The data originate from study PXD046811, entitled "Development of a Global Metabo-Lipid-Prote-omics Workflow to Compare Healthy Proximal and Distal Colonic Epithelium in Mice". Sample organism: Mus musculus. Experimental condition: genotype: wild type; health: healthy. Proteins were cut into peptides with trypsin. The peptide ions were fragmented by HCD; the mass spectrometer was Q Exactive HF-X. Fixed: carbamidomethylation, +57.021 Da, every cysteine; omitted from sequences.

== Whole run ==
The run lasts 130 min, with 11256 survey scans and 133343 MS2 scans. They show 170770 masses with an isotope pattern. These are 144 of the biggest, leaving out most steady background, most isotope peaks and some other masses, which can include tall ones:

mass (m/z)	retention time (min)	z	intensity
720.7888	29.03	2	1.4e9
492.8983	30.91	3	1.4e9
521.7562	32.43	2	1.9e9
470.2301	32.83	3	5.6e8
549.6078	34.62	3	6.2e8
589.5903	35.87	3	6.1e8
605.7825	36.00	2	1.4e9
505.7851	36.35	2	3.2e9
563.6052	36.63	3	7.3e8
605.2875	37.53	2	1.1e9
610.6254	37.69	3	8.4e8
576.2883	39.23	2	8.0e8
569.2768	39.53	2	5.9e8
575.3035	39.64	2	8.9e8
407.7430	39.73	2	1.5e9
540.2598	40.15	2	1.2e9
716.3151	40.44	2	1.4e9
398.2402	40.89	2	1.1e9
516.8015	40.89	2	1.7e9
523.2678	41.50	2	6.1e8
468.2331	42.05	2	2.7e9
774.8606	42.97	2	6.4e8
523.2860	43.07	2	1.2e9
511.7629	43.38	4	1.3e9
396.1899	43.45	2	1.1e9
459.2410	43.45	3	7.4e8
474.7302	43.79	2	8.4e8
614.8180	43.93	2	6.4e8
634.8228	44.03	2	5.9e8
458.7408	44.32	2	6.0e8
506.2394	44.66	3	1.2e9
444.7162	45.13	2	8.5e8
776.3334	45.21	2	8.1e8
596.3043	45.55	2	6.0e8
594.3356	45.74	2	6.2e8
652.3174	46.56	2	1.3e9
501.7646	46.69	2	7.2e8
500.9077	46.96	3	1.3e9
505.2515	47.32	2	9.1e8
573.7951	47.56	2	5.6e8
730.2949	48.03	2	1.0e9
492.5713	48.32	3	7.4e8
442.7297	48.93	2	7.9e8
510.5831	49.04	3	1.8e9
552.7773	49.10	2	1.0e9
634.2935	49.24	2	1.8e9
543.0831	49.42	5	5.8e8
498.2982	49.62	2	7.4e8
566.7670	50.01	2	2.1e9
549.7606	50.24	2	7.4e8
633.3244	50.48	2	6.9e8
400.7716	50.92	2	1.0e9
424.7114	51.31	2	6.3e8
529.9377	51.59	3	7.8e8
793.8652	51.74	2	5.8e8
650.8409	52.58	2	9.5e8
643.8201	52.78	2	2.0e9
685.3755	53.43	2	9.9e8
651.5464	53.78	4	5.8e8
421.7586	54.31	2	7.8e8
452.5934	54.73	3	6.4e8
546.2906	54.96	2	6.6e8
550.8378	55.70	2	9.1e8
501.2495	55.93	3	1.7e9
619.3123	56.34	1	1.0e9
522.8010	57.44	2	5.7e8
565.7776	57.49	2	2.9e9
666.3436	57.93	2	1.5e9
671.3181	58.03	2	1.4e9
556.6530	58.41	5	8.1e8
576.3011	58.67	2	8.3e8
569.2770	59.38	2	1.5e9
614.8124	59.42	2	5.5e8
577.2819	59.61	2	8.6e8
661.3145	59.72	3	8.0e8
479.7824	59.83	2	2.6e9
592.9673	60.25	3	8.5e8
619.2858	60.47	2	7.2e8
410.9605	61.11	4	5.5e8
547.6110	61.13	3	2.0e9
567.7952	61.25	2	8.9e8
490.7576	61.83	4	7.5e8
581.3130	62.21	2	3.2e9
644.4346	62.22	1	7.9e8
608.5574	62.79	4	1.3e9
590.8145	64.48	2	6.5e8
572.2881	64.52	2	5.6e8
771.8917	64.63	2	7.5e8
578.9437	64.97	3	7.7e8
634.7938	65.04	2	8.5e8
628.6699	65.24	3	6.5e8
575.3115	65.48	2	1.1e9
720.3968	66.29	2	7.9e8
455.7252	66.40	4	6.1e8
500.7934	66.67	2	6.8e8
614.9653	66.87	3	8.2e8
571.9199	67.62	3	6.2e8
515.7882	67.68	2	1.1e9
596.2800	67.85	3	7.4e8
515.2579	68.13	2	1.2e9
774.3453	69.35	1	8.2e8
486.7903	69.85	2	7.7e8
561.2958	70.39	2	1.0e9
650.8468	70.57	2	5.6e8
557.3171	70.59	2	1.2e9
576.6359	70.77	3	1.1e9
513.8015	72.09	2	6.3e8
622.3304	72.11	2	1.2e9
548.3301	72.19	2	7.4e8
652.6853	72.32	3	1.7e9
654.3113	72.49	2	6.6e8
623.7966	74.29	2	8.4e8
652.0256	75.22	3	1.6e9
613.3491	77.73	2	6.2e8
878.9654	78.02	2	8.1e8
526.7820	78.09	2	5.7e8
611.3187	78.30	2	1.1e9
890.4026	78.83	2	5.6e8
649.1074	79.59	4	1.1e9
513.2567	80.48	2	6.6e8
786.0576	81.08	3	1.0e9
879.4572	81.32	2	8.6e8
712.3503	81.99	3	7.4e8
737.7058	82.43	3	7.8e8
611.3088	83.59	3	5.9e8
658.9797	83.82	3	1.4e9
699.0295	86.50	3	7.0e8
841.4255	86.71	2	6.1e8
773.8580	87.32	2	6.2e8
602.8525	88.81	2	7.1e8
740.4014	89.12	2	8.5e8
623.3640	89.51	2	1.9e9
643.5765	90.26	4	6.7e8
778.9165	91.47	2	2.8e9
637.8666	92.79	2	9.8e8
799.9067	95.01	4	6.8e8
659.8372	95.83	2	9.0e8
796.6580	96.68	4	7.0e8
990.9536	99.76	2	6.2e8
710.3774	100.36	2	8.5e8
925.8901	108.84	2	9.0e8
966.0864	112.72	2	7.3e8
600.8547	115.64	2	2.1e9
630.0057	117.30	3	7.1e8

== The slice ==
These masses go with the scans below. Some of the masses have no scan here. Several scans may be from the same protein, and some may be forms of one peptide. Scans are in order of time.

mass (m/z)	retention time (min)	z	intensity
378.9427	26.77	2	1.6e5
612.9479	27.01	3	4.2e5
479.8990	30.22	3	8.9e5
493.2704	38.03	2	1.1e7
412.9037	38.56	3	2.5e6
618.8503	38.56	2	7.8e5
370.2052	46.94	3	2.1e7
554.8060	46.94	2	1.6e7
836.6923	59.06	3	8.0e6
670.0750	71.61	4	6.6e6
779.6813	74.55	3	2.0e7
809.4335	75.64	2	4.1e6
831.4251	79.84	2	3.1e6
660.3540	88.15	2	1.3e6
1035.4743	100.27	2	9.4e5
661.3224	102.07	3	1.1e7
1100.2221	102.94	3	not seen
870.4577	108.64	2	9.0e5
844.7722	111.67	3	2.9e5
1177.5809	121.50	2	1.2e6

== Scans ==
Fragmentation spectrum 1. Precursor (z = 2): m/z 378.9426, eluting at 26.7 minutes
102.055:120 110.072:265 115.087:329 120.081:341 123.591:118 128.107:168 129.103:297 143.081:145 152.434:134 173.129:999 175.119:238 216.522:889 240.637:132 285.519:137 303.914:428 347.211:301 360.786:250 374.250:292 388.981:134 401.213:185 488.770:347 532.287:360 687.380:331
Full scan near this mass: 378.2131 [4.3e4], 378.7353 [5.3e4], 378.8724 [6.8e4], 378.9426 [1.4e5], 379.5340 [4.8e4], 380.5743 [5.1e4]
Interpretation: no reliable match

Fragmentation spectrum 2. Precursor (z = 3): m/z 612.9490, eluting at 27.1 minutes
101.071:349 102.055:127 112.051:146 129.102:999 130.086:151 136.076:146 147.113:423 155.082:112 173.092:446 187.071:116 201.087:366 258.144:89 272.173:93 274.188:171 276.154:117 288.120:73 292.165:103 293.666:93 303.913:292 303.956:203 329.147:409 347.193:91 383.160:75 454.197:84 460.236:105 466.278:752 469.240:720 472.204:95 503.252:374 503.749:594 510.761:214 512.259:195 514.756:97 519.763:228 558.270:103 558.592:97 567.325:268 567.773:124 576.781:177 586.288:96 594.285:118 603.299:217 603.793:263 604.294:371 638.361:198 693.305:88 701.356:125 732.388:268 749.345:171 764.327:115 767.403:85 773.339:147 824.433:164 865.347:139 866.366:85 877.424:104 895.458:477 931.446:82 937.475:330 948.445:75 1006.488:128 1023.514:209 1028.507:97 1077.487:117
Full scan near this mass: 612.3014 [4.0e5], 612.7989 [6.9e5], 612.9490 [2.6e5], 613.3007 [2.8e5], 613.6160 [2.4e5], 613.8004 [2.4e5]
Interpretation: YKEDADSPTEDGEKPR (high)
Labelled peaks: {"y2": 272.173, "y5++": 293.666, "y6": 701.356, "y8": 931.446, "y9": 1028.507, "y9++": 514.756, "y10++": 558.270, "y14++": 773.339, "y15+++": 558.592, "b2": 292.165, "y14-H2O++": 764.327, "immonium E": 102.055, "immonium Y": 136.076}

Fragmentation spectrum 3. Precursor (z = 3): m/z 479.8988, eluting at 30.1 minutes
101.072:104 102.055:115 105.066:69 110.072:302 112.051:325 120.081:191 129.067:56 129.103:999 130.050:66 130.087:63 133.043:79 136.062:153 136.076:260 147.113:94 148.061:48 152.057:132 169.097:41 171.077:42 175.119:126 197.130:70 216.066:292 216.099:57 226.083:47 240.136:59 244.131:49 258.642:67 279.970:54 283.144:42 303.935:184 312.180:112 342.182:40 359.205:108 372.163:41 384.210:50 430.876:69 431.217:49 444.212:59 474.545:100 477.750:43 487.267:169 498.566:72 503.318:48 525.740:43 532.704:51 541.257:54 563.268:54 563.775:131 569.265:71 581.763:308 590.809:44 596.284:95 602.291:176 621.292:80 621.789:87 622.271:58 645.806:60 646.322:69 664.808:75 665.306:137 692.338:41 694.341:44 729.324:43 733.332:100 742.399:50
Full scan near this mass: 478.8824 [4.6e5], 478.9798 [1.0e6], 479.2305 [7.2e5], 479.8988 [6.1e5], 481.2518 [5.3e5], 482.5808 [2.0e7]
Interpretation: FKGEDKMDGAPSR (very high)
Labelled peaks: {"y1": 175.119, "y3": 359.205, "y5": 487.267, "y6": 602.291, "y7": 733.332, "y8++": 431.217, "y11++": 581.763, "y12++": 645.806, "y12+++": 430.876, "immonium E": 102.055, "immonium F": 120.081}

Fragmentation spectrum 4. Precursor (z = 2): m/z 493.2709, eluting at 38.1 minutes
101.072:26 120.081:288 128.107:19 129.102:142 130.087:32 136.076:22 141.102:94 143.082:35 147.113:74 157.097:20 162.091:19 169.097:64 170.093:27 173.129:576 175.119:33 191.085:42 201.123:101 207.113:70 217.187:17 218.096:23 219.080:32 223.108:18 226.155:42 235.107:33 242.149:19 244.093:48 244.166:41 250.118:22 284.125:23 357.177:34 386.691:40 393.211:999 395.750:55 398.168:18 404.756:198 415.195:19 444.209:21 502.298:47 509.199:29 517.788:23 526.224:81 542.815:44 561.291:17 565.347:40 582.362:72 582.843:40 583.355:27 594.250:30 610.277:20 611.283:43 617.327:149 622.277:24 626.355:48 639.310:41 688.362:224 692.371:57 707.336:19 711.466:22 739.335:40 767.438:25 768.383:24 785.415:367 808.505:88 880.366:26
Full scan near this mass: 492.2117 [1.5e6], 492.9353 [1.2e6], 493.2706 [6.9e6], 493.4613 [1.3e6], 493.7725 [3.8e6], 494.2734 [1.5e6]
Interpretation: SIPADNQIK (very high)
Labelled peaks: {"y1": 147.113, "y4": 502.298, "y5": 617.327, "y6": 688.362, "y7": 785.415, "y7++": 393.211, "b2": 201.123, "y1-H2O": 129.102, "y1-NH3": 130.087, "y7-NH3": 768.383, "a2": 173.129, "internal PA-CO": 141.102, "internal PA": 169.097, "internal QI": 242.149, "internal PAD": 284.125, "internal PADN": 398.168, "internal PADNQ": 526.224, "internal PADNQI": 639.310, "immonium Q": 101.072}

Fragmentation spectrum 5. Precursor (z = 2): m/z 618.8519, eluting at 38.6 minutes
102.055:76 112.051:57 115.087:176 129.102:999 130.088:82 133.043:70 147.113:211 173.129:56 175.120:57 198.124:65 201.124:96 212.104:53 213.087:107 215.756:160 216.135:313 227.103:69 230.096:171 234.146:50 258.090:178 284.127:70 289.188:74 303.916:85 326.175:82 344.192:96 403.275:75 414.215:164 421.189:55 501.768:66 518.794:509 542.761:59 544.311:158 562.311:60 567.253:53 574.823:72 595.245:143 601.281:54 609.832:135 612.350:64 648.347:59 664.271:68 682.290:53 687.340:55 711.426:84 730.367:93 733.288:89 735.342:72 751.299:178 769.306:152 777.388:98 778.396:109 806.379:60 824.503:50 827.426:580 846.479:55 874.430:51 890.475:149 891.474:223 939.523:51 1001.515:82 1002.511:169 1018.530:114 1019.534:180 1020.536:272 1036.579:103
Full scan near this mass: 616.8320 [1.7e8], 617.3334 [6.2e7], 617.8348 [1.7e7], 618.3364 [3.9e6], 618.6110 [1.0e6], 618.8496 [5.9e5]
Interpretation: LSPDIVAEHKK (very high)
Labelled peaks: {"y1": 147.113, "y5": 612.350, "y6": 711.426, "y7": 824.503, "y8": 939.523, "y9": 1036.579, "y9++": 518.794, "y10++": 562.311, "b2": 201.124, "y1-H2O": 129.102, "y1-NH3": 130.088, "a2": 173.129, "immonium E": 102.055}

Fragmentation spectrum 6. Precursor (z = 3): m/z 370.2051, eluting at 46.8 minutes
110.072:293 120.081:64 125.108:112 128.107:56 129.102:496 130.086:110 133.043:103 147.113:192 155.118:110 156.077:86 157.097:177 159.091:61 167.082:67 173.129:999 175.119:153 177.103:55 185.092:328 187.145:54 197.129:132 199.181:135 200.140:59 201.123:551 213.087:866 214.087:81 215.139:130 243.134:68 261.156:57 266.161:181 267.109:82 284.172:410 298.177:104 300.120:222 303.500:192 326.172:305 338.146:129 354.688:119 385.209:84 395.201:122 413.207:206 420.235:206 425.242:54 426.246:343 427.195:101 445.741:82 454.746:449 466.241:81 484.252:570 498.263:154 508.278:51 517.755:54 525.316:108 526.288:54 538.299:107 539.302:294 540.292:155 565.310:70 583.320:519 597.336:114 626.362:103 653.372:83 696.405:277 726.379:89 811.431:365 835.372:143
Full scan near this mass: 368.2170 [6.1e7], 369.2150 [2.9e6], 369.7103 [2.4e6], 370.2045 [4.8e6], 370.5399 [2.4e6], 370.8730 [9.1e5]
Against scan 5, this peptide measures about 128.10 Da lighter. Shared peaks include that scan's b2 and y1. Shifted by that mass, divided by the ion's charge: that scan's y5 to 484.252 (y4 here), y6 to 583.320 (y5 here), y8 to 811.431 (y7 here), y9++ to 454.746 (y8++ here), y10++ to 498.263 (y9++ here).
Interpretation: LSPDIVAEHK (very high)
Labelled peaks: {"y1": 147.113, "y2": 284.172, "y4": 484.252, "y5": 583.320, "y7": 811.431, "y8++": 454.746, "y8+++": 303.500, "y9++": 498.263, "b2": 201.123, "b3": 298.177, "b4": 413.207, "b5": 526.288, "y1-H2O": 129.102, "y1-NH3": 130.086, "y2-H2O": 266.161, "y3-H2O": 395.201, "y4-H2O": 466.241, "y5-H2O": 565.310, "y8-H2O++": 445.741, "b5-H2O": 508.278, "a2": 173.129, "a4": 385.209, "internal SP-CO": 157.097, "internal SP-H2O": 167.082, "internal SP": 185.092, "internal PD": 213.087, "internal EH": 267.109, "internal SPD": 300.120, "internal PDI": 326.172, "internal AEH": 338.146, "internal PDIV": 425.242, "immonium H": 110.072}

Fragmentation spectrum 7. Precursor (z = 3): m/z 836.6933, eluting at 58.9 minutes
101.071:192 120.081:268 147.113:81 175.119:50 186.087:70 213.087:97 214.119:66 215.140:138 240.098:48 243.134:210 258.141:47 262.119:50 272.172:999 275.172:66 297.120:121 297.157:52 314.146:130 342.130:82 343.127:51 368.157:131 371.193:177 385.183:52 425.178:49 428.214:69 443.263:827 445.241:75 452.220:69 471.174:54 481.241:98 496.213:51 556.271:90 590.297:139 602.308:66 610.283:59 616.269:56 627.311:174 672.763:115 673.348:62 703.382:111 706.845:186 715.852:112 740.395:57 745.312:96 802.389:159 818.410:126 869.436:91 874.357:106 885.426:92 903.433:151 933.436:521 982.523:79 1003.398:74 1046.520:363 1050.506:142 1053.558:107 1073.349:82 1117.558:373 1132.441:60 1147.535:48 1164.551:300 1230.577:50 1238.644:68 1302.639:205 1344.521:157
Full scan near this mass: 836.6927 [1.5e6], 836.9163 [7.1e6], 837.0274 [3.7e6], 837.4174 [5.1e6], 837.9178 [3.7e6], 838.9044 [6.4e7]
Interpretation: RVSVCAETFNPDEEEEDNDPR (very high)
Labelled peaks: {"y1": 175.119, "y2": 272.172, "y5": 616.269, "y6": 745.312, "y7": 874.357, "y8": 1003.398, "y9": 1132.441, "y11": 1344.521, "y11++": 672.763, "b5": 602.308, "b6": 673.348, "b7": 802.389, "b8": 903.433, "b8++": 452.220, "b9": 1050.506, "b10": 1164.551, "b2-NH3++": 120.081, "b8-H2O": 885.426, "internal PDE": 342.130, "internal PDEE": 471.174}
Probable second peptide in the scan: LEQGQAIDDLM[Oxidation]PAQK/2 at m/z 836.91, with y1 147.113, b2 243.134, y2 275.172, b3 371.193, b4 428.214, y4 443.263, b5 556.271, y5 590.297, b6 627.311, y6 703.382, b7 740.395, y7 818.410, y8 933.436, y9 1046.520, y10 1117.558, b11 1230.577, y12 1302.639

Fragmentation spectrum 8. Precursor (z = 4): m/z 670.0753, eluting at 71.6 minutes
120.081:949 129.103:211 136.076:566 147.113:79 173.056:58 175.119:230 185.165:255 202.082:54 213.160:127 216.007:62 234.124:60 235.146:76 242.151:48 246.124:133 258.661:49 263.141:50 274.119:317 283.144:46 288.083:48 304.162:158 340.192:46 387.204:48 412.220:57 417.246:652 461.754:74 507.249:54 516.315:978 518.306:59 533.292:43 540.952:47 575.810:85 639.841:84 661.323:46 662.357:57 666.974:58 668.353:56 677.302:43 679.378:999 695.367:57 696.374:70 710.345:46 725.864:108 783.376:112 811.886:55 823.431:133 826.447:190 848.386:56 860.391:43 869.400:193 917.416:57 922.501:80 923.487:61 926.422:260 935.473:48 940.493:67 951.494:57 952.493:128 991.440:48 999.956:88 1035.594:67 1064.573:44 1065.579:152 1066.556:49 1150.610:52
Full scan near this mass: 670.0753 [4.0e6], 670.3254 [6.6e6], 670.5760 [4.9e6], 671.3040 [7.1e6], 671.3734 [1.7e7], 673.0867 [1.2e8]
Interpretation: IVKTDEHVIDQGDDGDNFYVIER (very high)
Labelled peaks: {"y1": 175.119, "y2": 304.162, "y3": 417.246, "y4": 516.315, "y4++": 258.661, "y5": 679.378, "y5++": 340.192, "y6": 826.447, "y7": 940.493, "b2": 213.160, "b7": 823.431, "b7++": 412.220, "b8": 922.501, "b8++": 461.754, "b9": 1035.594, "b10": 1150.610, "b10++": 575.810, "b11++": 639.841, "b12++": 668.353, "b13++": 725.864, "b14++": 783.376, "b15++": 811.886, "b16++": 869.400, "b17++": 926.422, "b18++": 999.956, "b18+++": 666.974, "y5-NH3": 662.357, "b16-H2O++": 860.391, "b17-H2O++": 917.416, "b18-NH3++": 991.440, "a2": 185.165, "internal GD": 173.056, "internal YV-CO": 235.146, "internal YV": 263.141, "internal GDD": 288.083, "immonium F": 120.081, "immonium Y": 136.076}

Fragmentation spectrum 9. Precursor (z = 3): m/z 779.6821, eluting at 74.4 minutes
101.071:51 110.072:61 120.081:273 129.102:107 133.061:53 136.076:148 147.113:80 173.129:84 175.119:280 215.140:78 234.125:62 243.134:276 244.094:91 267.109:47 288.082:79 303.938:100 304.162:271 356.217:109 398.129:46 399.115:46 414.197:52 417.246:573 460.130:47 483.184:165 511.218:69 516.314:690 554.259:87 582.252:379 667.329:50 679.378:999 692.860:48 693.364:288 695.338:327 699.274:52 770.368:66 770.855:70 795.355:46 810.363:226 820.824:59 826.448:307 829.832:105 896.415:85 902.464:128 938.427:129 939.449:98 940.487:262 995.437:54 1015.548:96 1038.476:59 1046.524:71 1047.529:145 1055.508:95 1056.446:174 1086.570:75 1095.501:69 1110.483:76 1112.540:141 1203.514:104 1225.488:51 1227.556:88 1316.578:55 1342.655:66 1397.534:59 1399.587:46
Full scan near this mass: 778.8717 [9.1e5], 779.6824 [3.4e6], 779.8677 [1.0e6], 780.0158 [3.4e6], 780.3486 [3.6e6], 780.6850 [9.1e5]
Against scan 8, the neutral mass is about 340.25 Da lighter. Shared peaks include scan 8's y1, y2, y3, y4, y5, y6 and y7. Moved by the same mass, divided by the ion's charge: scan 8's b7 to 483.184 (b4 here), b8 to 582.252 (b5 here), b9 to 695.338 (b6 here), b10 to 810.363 (b7 here), b16++ to 699.274 (b13++ here).
Interpretation: TDEHVIDQGDDGDNFYVIER (very high)
Labelled peaks: {"y1": 175.119, "y2": 304.162, "y3": 417.246, "y4": 516.314, "y5": 679.378, "y6": 826.448, "y7": 940.487, "y8": 1055.508, "y9": 1112.540, "y10": 1227.556, "b4": 483.184, "b5": 582.252, "b6": 695.338, "b7": 810.363, "b8": 938.427, "b9": 995.437, "b10": 1110.483, "b11": 1225.488, "b13": 1397.534, "b13++": 699.274, "b15++": 829.832, "y8-NH3": 1038.476, "y9-NH3": 1095.501, "b15-H2O++": 820.824, "a5": 554.259, "internal IE-CO": 215.140, "internal IE": 243.134, "internal DQ": 244.094, "internal EH": 267.109, "internal GDD": 288.082, "internal IDQG": 414.197, "immonium Q": 101.071, "immonium H": 110.072, "immonium F": 120.081, "immonium Y": 136.076}

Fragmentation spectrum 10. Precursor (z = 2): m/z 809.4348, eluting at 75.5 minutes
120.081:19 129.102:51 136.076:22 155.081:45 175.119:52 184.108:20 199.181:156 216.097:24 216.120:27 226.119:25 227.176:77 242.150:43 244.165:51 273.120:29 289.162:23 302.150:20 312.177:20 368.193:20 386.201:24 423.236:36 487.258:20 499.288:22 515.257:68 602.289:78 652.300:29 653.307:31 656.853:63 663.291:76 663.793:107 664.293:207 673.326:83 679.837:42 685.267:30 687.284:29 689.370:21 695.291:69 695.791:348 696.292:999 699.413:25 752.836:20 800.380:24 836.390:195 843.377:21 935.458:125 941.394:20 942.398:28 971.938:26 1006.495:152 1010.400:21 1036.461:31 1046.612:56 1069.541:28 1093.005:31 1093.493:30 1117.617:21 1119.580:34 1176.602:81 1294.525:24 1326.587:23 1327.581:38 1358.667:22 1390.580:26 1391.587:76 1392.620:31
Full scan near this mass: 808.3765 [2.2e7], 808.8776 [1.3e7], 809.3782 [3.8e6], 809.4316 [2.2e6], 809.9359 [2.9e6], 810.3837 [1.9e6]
Interpretation: LLSQGLAVYASPENR (very high)
Labelled peaks: {"y1": 175.119, "y2": 289.162, "y4": 515.257, "y5": 602.289, "y6": 673.326, "y7": 836.390, "y8": 935.458, "y9": 1006.495, "y10": 1119.580, "y11": 1176.602, "b2": 227.176, "b5": 499.288, "a2": 199.181, "internal GLA": 242.150, "internal SQG": 273.120, "internal LSQG": 386.201, "immonium Y": 136.076}

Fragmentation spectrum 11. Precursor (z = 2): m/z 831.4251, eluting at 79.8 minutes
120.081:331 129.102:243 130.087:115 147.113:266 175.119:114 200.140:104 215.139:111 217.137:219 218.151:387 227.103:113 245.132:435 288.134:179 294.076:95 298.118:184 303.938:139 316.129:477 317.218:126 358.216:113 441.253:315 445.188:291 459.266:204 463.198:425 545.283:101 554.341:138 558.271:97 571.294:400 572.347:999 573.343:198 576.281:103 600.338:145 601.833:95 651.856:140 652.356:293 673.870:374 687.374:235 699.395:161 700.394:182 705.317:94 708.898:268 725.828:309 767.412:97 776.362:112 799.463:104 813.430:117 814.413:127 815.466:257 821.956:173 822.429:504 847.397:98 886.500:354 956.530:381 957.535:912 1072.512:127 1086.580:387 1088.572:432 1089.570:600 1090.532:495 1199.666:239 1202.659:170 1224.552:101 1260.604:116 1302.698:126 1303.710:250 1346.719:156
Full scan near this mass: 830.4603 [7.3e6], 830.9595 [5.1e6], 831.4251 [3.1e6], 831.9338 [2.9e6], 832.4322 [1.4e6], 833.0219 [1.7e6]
Interpretation: EWFLEAAKDPSAVAK (high)
Labelled peaks: {"y1": 147.113, "y2": 218.151, "y3": 317.218, "y6": 572.347, "y7": 687.374, "y8": 815.466, "y9": 886.500, "y10": 957.535, "y11": 1086.580, "y12": 1199.666, "y12++": 600.338, "y13": 1346.719, "y13++": 673.870, "b2": 316.129, "b3": 463.198, "b4": 576.281, "b5": 705.317, "b6": 776.362, "b7": 847.397, "b9": 1090.532, "y1-H2O": 129.102, "y1-NH3": 130.087, "y2-H2O": 200.140, "b2-H2O": 298.118, "b3-H2O": 445.188, "b4-H2O": 558.271, "b9-H2O": 1072.512, "a2": 288.134, "p-H2O++": 822.429, "immonium F": 120.081}
Probable second peptide in the scan: MLITIMGTVKPNANR/2 at m/z 829.96, with y1 175.119, b2 245.132, b3 358.216, b4 459.266, y5 571.294, y6 699.395, y9 956.530

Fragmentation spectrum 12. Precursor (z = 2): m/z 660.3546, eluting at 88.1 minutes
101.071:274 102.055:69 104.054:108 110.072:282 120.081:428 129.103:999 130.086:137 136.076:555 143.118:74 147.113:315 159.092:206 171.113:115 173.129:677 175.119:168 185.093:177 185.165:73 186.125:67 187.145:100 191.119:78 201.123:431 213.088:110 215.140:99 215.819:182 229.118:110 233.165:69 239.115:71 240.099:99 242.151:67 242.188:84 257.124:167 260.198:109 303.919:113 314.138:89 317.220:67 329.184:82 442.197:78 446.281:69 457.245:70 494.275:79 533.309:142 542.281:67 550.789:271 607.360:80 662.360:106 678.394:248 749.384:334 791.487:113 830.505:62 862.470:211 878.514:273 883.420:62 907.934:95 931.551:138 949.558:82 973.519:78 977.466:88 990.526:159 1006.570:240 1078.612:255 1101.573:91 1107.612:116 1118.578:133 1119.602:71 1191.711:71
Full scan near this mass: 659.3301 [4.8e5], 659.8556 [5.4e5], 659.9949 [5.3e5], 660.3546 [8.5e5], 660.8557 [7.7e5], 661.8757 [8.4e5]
Interpretation: DPTGASIALFTAR (very high)
Labelled peaks: {"y1": 175.119, "y4": 494.275, "y5": 607.360, "y6": 678.394, "y7": 791.487, "y8": 878.514, "y9": 949.558, "y10": 1006.570, "y11": 1107.612, "b2": 213.088, "b3": 314.138, "b5": 442.197, "b10": 973.519, "y9-H2O": 931.551, "a2": 185.093, "immonium F": 120.081}
Probable second peptide in the scan: SIQQLSESWLK/2 at m/z 659.85, with y1 147.113, b2 201.123, y2 260.198, b3 329.184, y3 446.281, b4 457.245, y4 533.309, y6 749.384, y7 862.470, y8 990.526

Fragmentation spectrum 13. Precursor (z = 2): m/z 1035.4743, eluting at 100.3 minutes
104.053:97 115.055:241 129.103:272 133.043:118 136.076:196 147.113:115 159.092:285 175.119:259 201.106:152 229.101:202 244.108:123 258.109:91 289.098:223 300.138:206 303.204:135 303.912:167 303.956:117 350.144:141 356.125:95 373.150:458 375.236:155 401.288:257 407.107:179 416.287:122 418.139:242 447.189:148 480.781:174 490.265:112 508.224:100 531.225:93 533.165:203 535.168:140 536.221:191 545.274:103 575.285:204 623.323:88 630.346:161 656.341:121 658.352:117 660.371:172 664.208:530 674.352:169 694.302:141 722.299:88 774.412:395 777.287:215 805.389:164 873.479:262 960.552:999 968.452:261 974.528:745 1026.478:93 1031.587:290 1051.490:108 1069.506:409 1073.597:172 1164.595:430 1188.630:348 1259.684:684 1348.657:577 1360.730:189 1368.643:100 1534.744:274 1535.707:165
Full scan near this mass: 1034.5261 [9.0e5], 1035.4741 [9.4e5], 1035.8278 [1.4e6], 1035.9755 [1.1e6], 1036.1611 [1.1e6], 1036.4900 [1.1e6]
Interpretation: WGEYWCDVTVNGLDTVR (very high)
Labelled peaks: {"y1": 175.119, "y3": 375.236, "y4": 490.265, "y6": 660.371, "y7": 774.412, "y8": 873.479, "y9": 974.528, "y10": 1073.597, "y11": 1188.630, "y12": 1348.657, "y13": 1534.744, "b2": 244.108, "b3": 373.150, "b4": 536.221, "b5": 722.299, "a4": 508.224, "a5": 694.302, "p-H2O++": 1026.478, "immonium C(cam)": 133.043, "immonium Y": 136.076, "immonium W": 159.092}

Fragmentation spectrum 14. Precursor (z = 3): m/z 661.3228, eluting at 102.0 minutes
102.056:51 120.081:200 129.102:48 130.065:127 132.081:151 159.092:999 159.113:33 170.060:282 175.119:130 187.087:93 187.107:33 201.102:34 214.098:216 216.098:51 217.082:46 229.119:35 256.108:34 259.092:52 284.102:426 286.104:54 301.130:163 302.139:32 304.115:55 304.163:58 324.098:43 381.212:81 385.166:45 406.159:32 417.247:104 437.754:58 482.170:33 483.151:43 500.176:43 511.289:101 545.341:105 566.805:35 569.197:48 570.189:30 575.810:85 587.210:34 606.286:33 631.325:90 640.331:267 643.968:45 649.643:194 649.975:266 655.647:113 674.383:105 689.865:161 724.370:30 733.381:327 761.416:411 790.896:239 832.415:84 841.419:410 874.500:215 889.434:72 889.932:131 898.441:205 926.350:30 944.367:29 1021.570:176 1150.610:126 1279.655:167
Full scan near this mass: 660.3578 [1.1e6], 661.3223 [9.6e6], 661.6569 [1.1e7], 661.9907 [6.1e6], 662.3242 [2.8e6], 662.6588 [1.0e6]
Interpretation: WNTDSVEEFLSEKLER (very high)
Labelled peaks: {"y1": 175.119, "y2": 304.163, "y3": 417.247, "y4": 545.341, "y5": 674.383, "y6": 761.416, "y6++": 381.212, "y7": 874.500, "y7++": 437.754, "y8": 1021.570, "y8++": 511.289, "y9": 1150.610, "y9++": 575.810, "y10": 1279.655, "y10++": 640.331, "y11++": 689.865, "y12++": 733.381, "y13++": 790.896, "y14++": 841.419, "y15++": 898.441, "b2": 301.130, "y9-H2O++": 566.805, "y10-H2O++": 631.325, "y12-H2O++": 724.370, "y14-H2O++": 832.415, "y15-H2O++": 889.434, "y15-NH3++": 889.932, "b2-NH3": 284.102, "b4-NH3": 500.176, "b5-NH3": 587.210, "b8-NH3": 944.367, "p-NH3+++": 655.647, "internal SV-CO": 159.113, "internal SV": 187.107, "internal NT": 216.098, "internal TD": 217.082, "internal VE": 229.119, "internal EE": 259.092, "internal TDS-H2O": 286.104, "internal TDS": 304.115, "internal EEF": 406.159, "immonium E": 102.056, "immonium F": 120.081, "immonium W": 159.092}

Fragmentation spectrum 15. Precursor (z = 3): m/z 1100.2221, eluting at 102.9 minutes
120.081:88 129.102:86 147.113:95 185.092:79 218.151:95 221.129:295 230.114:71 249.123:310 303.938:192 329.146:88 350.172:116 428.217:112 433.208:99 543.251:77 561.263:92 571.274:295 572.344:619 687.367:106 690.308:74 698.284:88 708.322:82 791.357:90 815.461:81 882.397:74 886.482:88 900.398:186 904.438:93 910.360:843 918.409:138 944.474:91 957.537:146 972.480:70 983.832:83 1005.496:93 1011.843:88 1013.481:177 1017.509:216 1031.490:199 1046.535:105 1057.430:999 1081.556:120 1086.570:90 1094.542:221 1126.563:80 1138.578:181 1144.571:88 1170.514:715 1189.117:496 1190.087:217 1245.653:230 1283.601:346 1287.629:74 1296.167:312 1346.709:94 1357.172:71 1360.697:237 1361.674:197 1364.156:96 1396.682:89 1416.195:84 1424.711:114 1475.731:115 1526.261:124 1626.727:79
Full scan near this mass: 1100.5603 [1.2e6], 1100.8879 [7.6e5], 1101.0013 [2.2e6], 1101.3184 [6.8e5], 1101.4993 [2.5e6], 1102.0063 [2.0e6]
Compared with scan 11, this peptide measures about 1636.81 Da heavier. The peaks in common include scan 11's y1, y2, y6, y7, y8, y10, y11 and y13.
Interpretation: TFTTQETITNAETAKEWFLEAAKDPSAVAK (very high)
Labelled peaks: {"y1": 147.113, "y2": 218.151, "y6": 572.344, "y7": 687.367, "y8": 815.461, "y10": 957.537, "y11": 1086.570, "y13": 1346.709, "y20++": 1081.556, "y21++": 1138.578, "y22++": 1189.117, "y23++": 1245.653, "y24++": 1296.167, "y25++": 1360.697, "y26++": 1424.711, "y27+++": 983.832, "y28+++": 1017.509, "b2": 249.123, "b3": 350.172, "b6": 708.322, "b24++": 1364.156, "y1-H2O": 129.102, "y16-H2O++": 886.482, "y26-NH3++": 1416.195, "b4-H2O": 433.208, "b5-H2O": 561.263, "b6-H2O": 690.308, "b7-H2O": 791.357, "b8-H2O": 904.438, "b9-H2O": 1005.496, "a2": 221.129, "p-NH3+++": 1094.542, "internal PS": 185.092, "internal TQ": 230.114, "internal KDPS": 428.217, "immonium F": 120.081}
Probable second peptide in the scan: TSGTVEDDLIIFPDDCEFK/2 at m/z 1101.00, with y5 698.284, y7 910.360, b9 918.409, b10 1031.490, y8 1057.430, b11 1144.571, y9 1170.514, y10 1283.601, y11 1396.682, y13 1626.727

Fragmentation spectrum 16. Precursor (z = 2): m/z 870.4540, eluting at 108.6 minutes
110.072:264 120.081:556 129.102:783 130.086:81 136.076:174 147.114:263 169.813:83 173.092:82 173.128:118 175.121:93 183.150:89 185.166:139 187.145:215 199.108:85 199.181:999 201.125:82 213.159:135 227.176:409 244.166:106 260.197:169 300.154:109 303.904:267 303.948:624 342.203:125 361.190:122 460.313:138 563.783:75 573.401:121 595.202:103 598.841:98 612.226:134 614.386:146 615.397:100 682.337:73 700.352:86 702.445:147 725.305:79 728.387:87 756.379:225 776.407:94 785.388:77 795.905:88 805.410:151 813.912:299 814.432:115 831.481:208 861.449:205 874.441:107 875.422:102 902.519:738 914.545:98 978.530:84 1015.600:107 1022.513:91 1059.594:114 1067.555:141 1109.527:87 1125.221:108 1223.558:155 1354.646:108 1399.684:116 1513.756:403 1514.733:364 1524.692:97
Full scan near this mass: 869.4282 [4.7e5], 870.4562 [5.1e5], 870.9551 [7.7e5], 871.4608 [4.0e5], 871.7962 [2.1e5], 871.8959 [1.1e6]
Interpretation: LLDDN[Ammonia-loss]GNIAEELSILK (very low) / LLDDNGN[Ammonia-loss]IAEELSILK (very low)
Positional isomers that this scan does not fully resolve.
Labelled peaks (top candidate): {"y1": 147.114, "y2": 260.197, "y4": 460.313, "y5": 573.401, "y6": 702.445, "y7": 831.481, "y8": 902.519, "y9": 1015.600, "y14": 1513.756, "y15++": 813.912, "b2": 227.176, "b3": 342.203, "b7": 725.305, "y1-H2O": 129.102, "y1-NH3": 130.086, "y15-NH3++": 805.410, "a2": 199.181, "p-H2O++": 861.449}

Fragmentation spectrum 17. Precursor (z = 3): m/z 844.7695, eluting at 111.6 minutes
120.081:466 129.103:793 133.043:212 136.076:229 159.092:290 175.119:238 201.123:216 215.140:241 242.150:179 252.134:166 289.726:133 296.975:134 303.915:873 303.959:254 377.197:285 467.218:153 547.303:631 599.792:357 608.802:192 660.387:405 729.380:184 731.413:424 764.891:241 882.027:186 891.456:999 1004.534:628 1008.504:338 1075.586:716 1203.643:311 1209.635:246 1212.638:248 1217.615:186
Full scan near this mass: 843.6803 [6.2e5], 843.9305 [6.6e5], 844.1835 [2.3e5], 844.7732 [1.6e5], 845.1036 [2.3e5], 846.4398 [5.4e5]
Interpretation: CSILKEPTAESLQALCALGLAMR (high)
Labelled peaks: {"y1": 175.119, "y3": 377.197, "y5": 547.303, "y6": 660.387, "y7": 731.413, "y8": 891.456, "y9": 1004.534, "y10": 1075.586, "y11": 1203.643, "b11++": 608.802, "b13++": 729.380, "b14++": 764.891, "b11-H2O++": 599.792, "a1": 133.043, "internal SI": 201.123, "internal LQ": 242.150}

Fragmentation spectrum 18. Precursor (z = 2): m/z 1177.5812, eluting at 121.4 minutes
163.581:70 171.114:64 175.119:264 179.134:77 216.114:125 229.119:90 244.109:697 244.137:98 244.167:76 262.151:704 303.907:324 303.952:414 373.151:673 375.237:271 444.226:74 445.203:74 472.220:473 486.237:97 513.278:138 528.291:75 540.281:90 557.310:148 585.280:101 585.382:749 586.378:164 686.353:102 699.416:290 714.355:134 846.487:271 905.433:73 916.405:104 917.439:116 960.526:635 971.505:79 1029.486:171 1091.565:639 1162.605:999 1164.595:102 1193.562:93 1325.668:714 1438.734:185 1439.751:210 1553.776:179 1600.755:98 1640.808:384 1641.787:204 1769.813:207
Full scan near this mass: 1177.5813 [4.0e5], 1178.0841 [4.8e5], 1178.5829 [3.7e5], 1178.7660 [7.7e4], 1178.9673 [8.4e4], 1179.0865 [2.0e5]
Interpretation: GWEVLESDLYAMNFNPIISR (very high)
Labelled peaks: {"y1": 175.119, "y2": 262.151, "y3": 375.237, "y6": 699.416, "y7": 846.487, "y8": 960.526, "y9": 1091.565, "y10": 1162.605, "y11": 1325.668, "y12": 1438.734, "y13": 1553.776, "y14": 1640.808, "b2": 244.109, "b3": 373.151, "b4": 472.220, "b6": 714.355, "b8": 916.405, "b9": 1029.486, "y2-H2O": 244.137, "a2": 216.114, "a4": 444.226, "a6": 686.353, "internal EV": 229.119}

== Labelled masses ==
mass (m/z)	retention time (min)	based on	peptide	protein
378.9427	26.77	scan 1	no label	-
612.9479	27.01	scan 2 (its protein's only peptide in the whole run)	YKEDADSPTEDGEKPR	Mgrn1 (rests on one peptide)
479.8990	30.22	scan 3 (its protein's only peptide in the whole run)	FKGEDKMDGAPSR	Ptbp2 (rests on one peptide)
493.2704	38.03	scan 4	SIPADNQIK	Nqo1
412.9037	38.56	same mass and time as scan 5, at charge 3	LSPDIVAEHKK	Nqo1
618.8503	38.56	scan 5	LSPDIVAEHKK	Nqo1
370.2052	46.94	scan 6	LSPDIVAEHK	Nqo1
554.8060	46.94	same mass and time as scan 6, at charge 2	LSPDIVAEHK	Nqo1
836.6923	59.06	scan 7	RVSVCAETFNPDEEEEDNDPR	Prkar2a
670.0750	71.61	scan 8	IVKTDEHVIDQGDDGDNFYVIER	Prkar2a
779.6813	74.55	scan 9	TDEHVIDQGDDGDNFYVIER	Prkar2a
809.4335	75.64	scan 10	LLSQGLAVYASPENR	Mrpl9
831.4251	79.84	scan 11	EWFLEAAKDPSAVAK	Gpi
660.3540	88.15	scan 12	DPTGASIALFTAR	Ptpn9
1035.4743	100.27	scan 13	WGEYWCDVTVNGLDTVR	Mrpl9
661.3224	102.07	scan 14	WNTDSVEEFLSEKLER	Selenof
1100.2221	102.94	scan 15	TFTTQETITNAETAKEWFLEAAKDPSAVAK	Gpi
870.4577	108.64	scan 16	LLDDN[Ammonia-loss]GNIAEELSILK (only a guess)	Selenof, if the peptide is right
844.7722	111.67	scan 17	CSILKEPTAESLQALCALGLAMR	Skic3
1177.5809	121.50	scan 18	GWEVLESDLYAMNFNPIISR	Nqo1

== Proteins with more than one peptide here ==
- Scans 4, 5, 6 and 18: 4 peptides of NAD(P)H dehydrogenase [quinone] 1 (Nqo1, Q64669). These scans cover residues 34-53, 81-91 and 263-271 of its 274 residues.
- Scans 7, 8 and 9: 3 peptides of cAMP-dependent protein kinase type II-alpha regulatory subunit (Prkar2a, P12367). These scans cover residues 94-114 and 156-178 of its 401 residues.
- Scans 10 and 13: 2 peptides of Large ribosomal subunit protein bL9m (Mrpl9, Q99N94). These scans cover residues 120-134 and 213-229 of its 265 residues.
- Scans 11 and 15: 2 peptides of Glucose-6-phosphate isomerase (Gpi, P06745). These scans cover residues 212-241 of its 558 residues.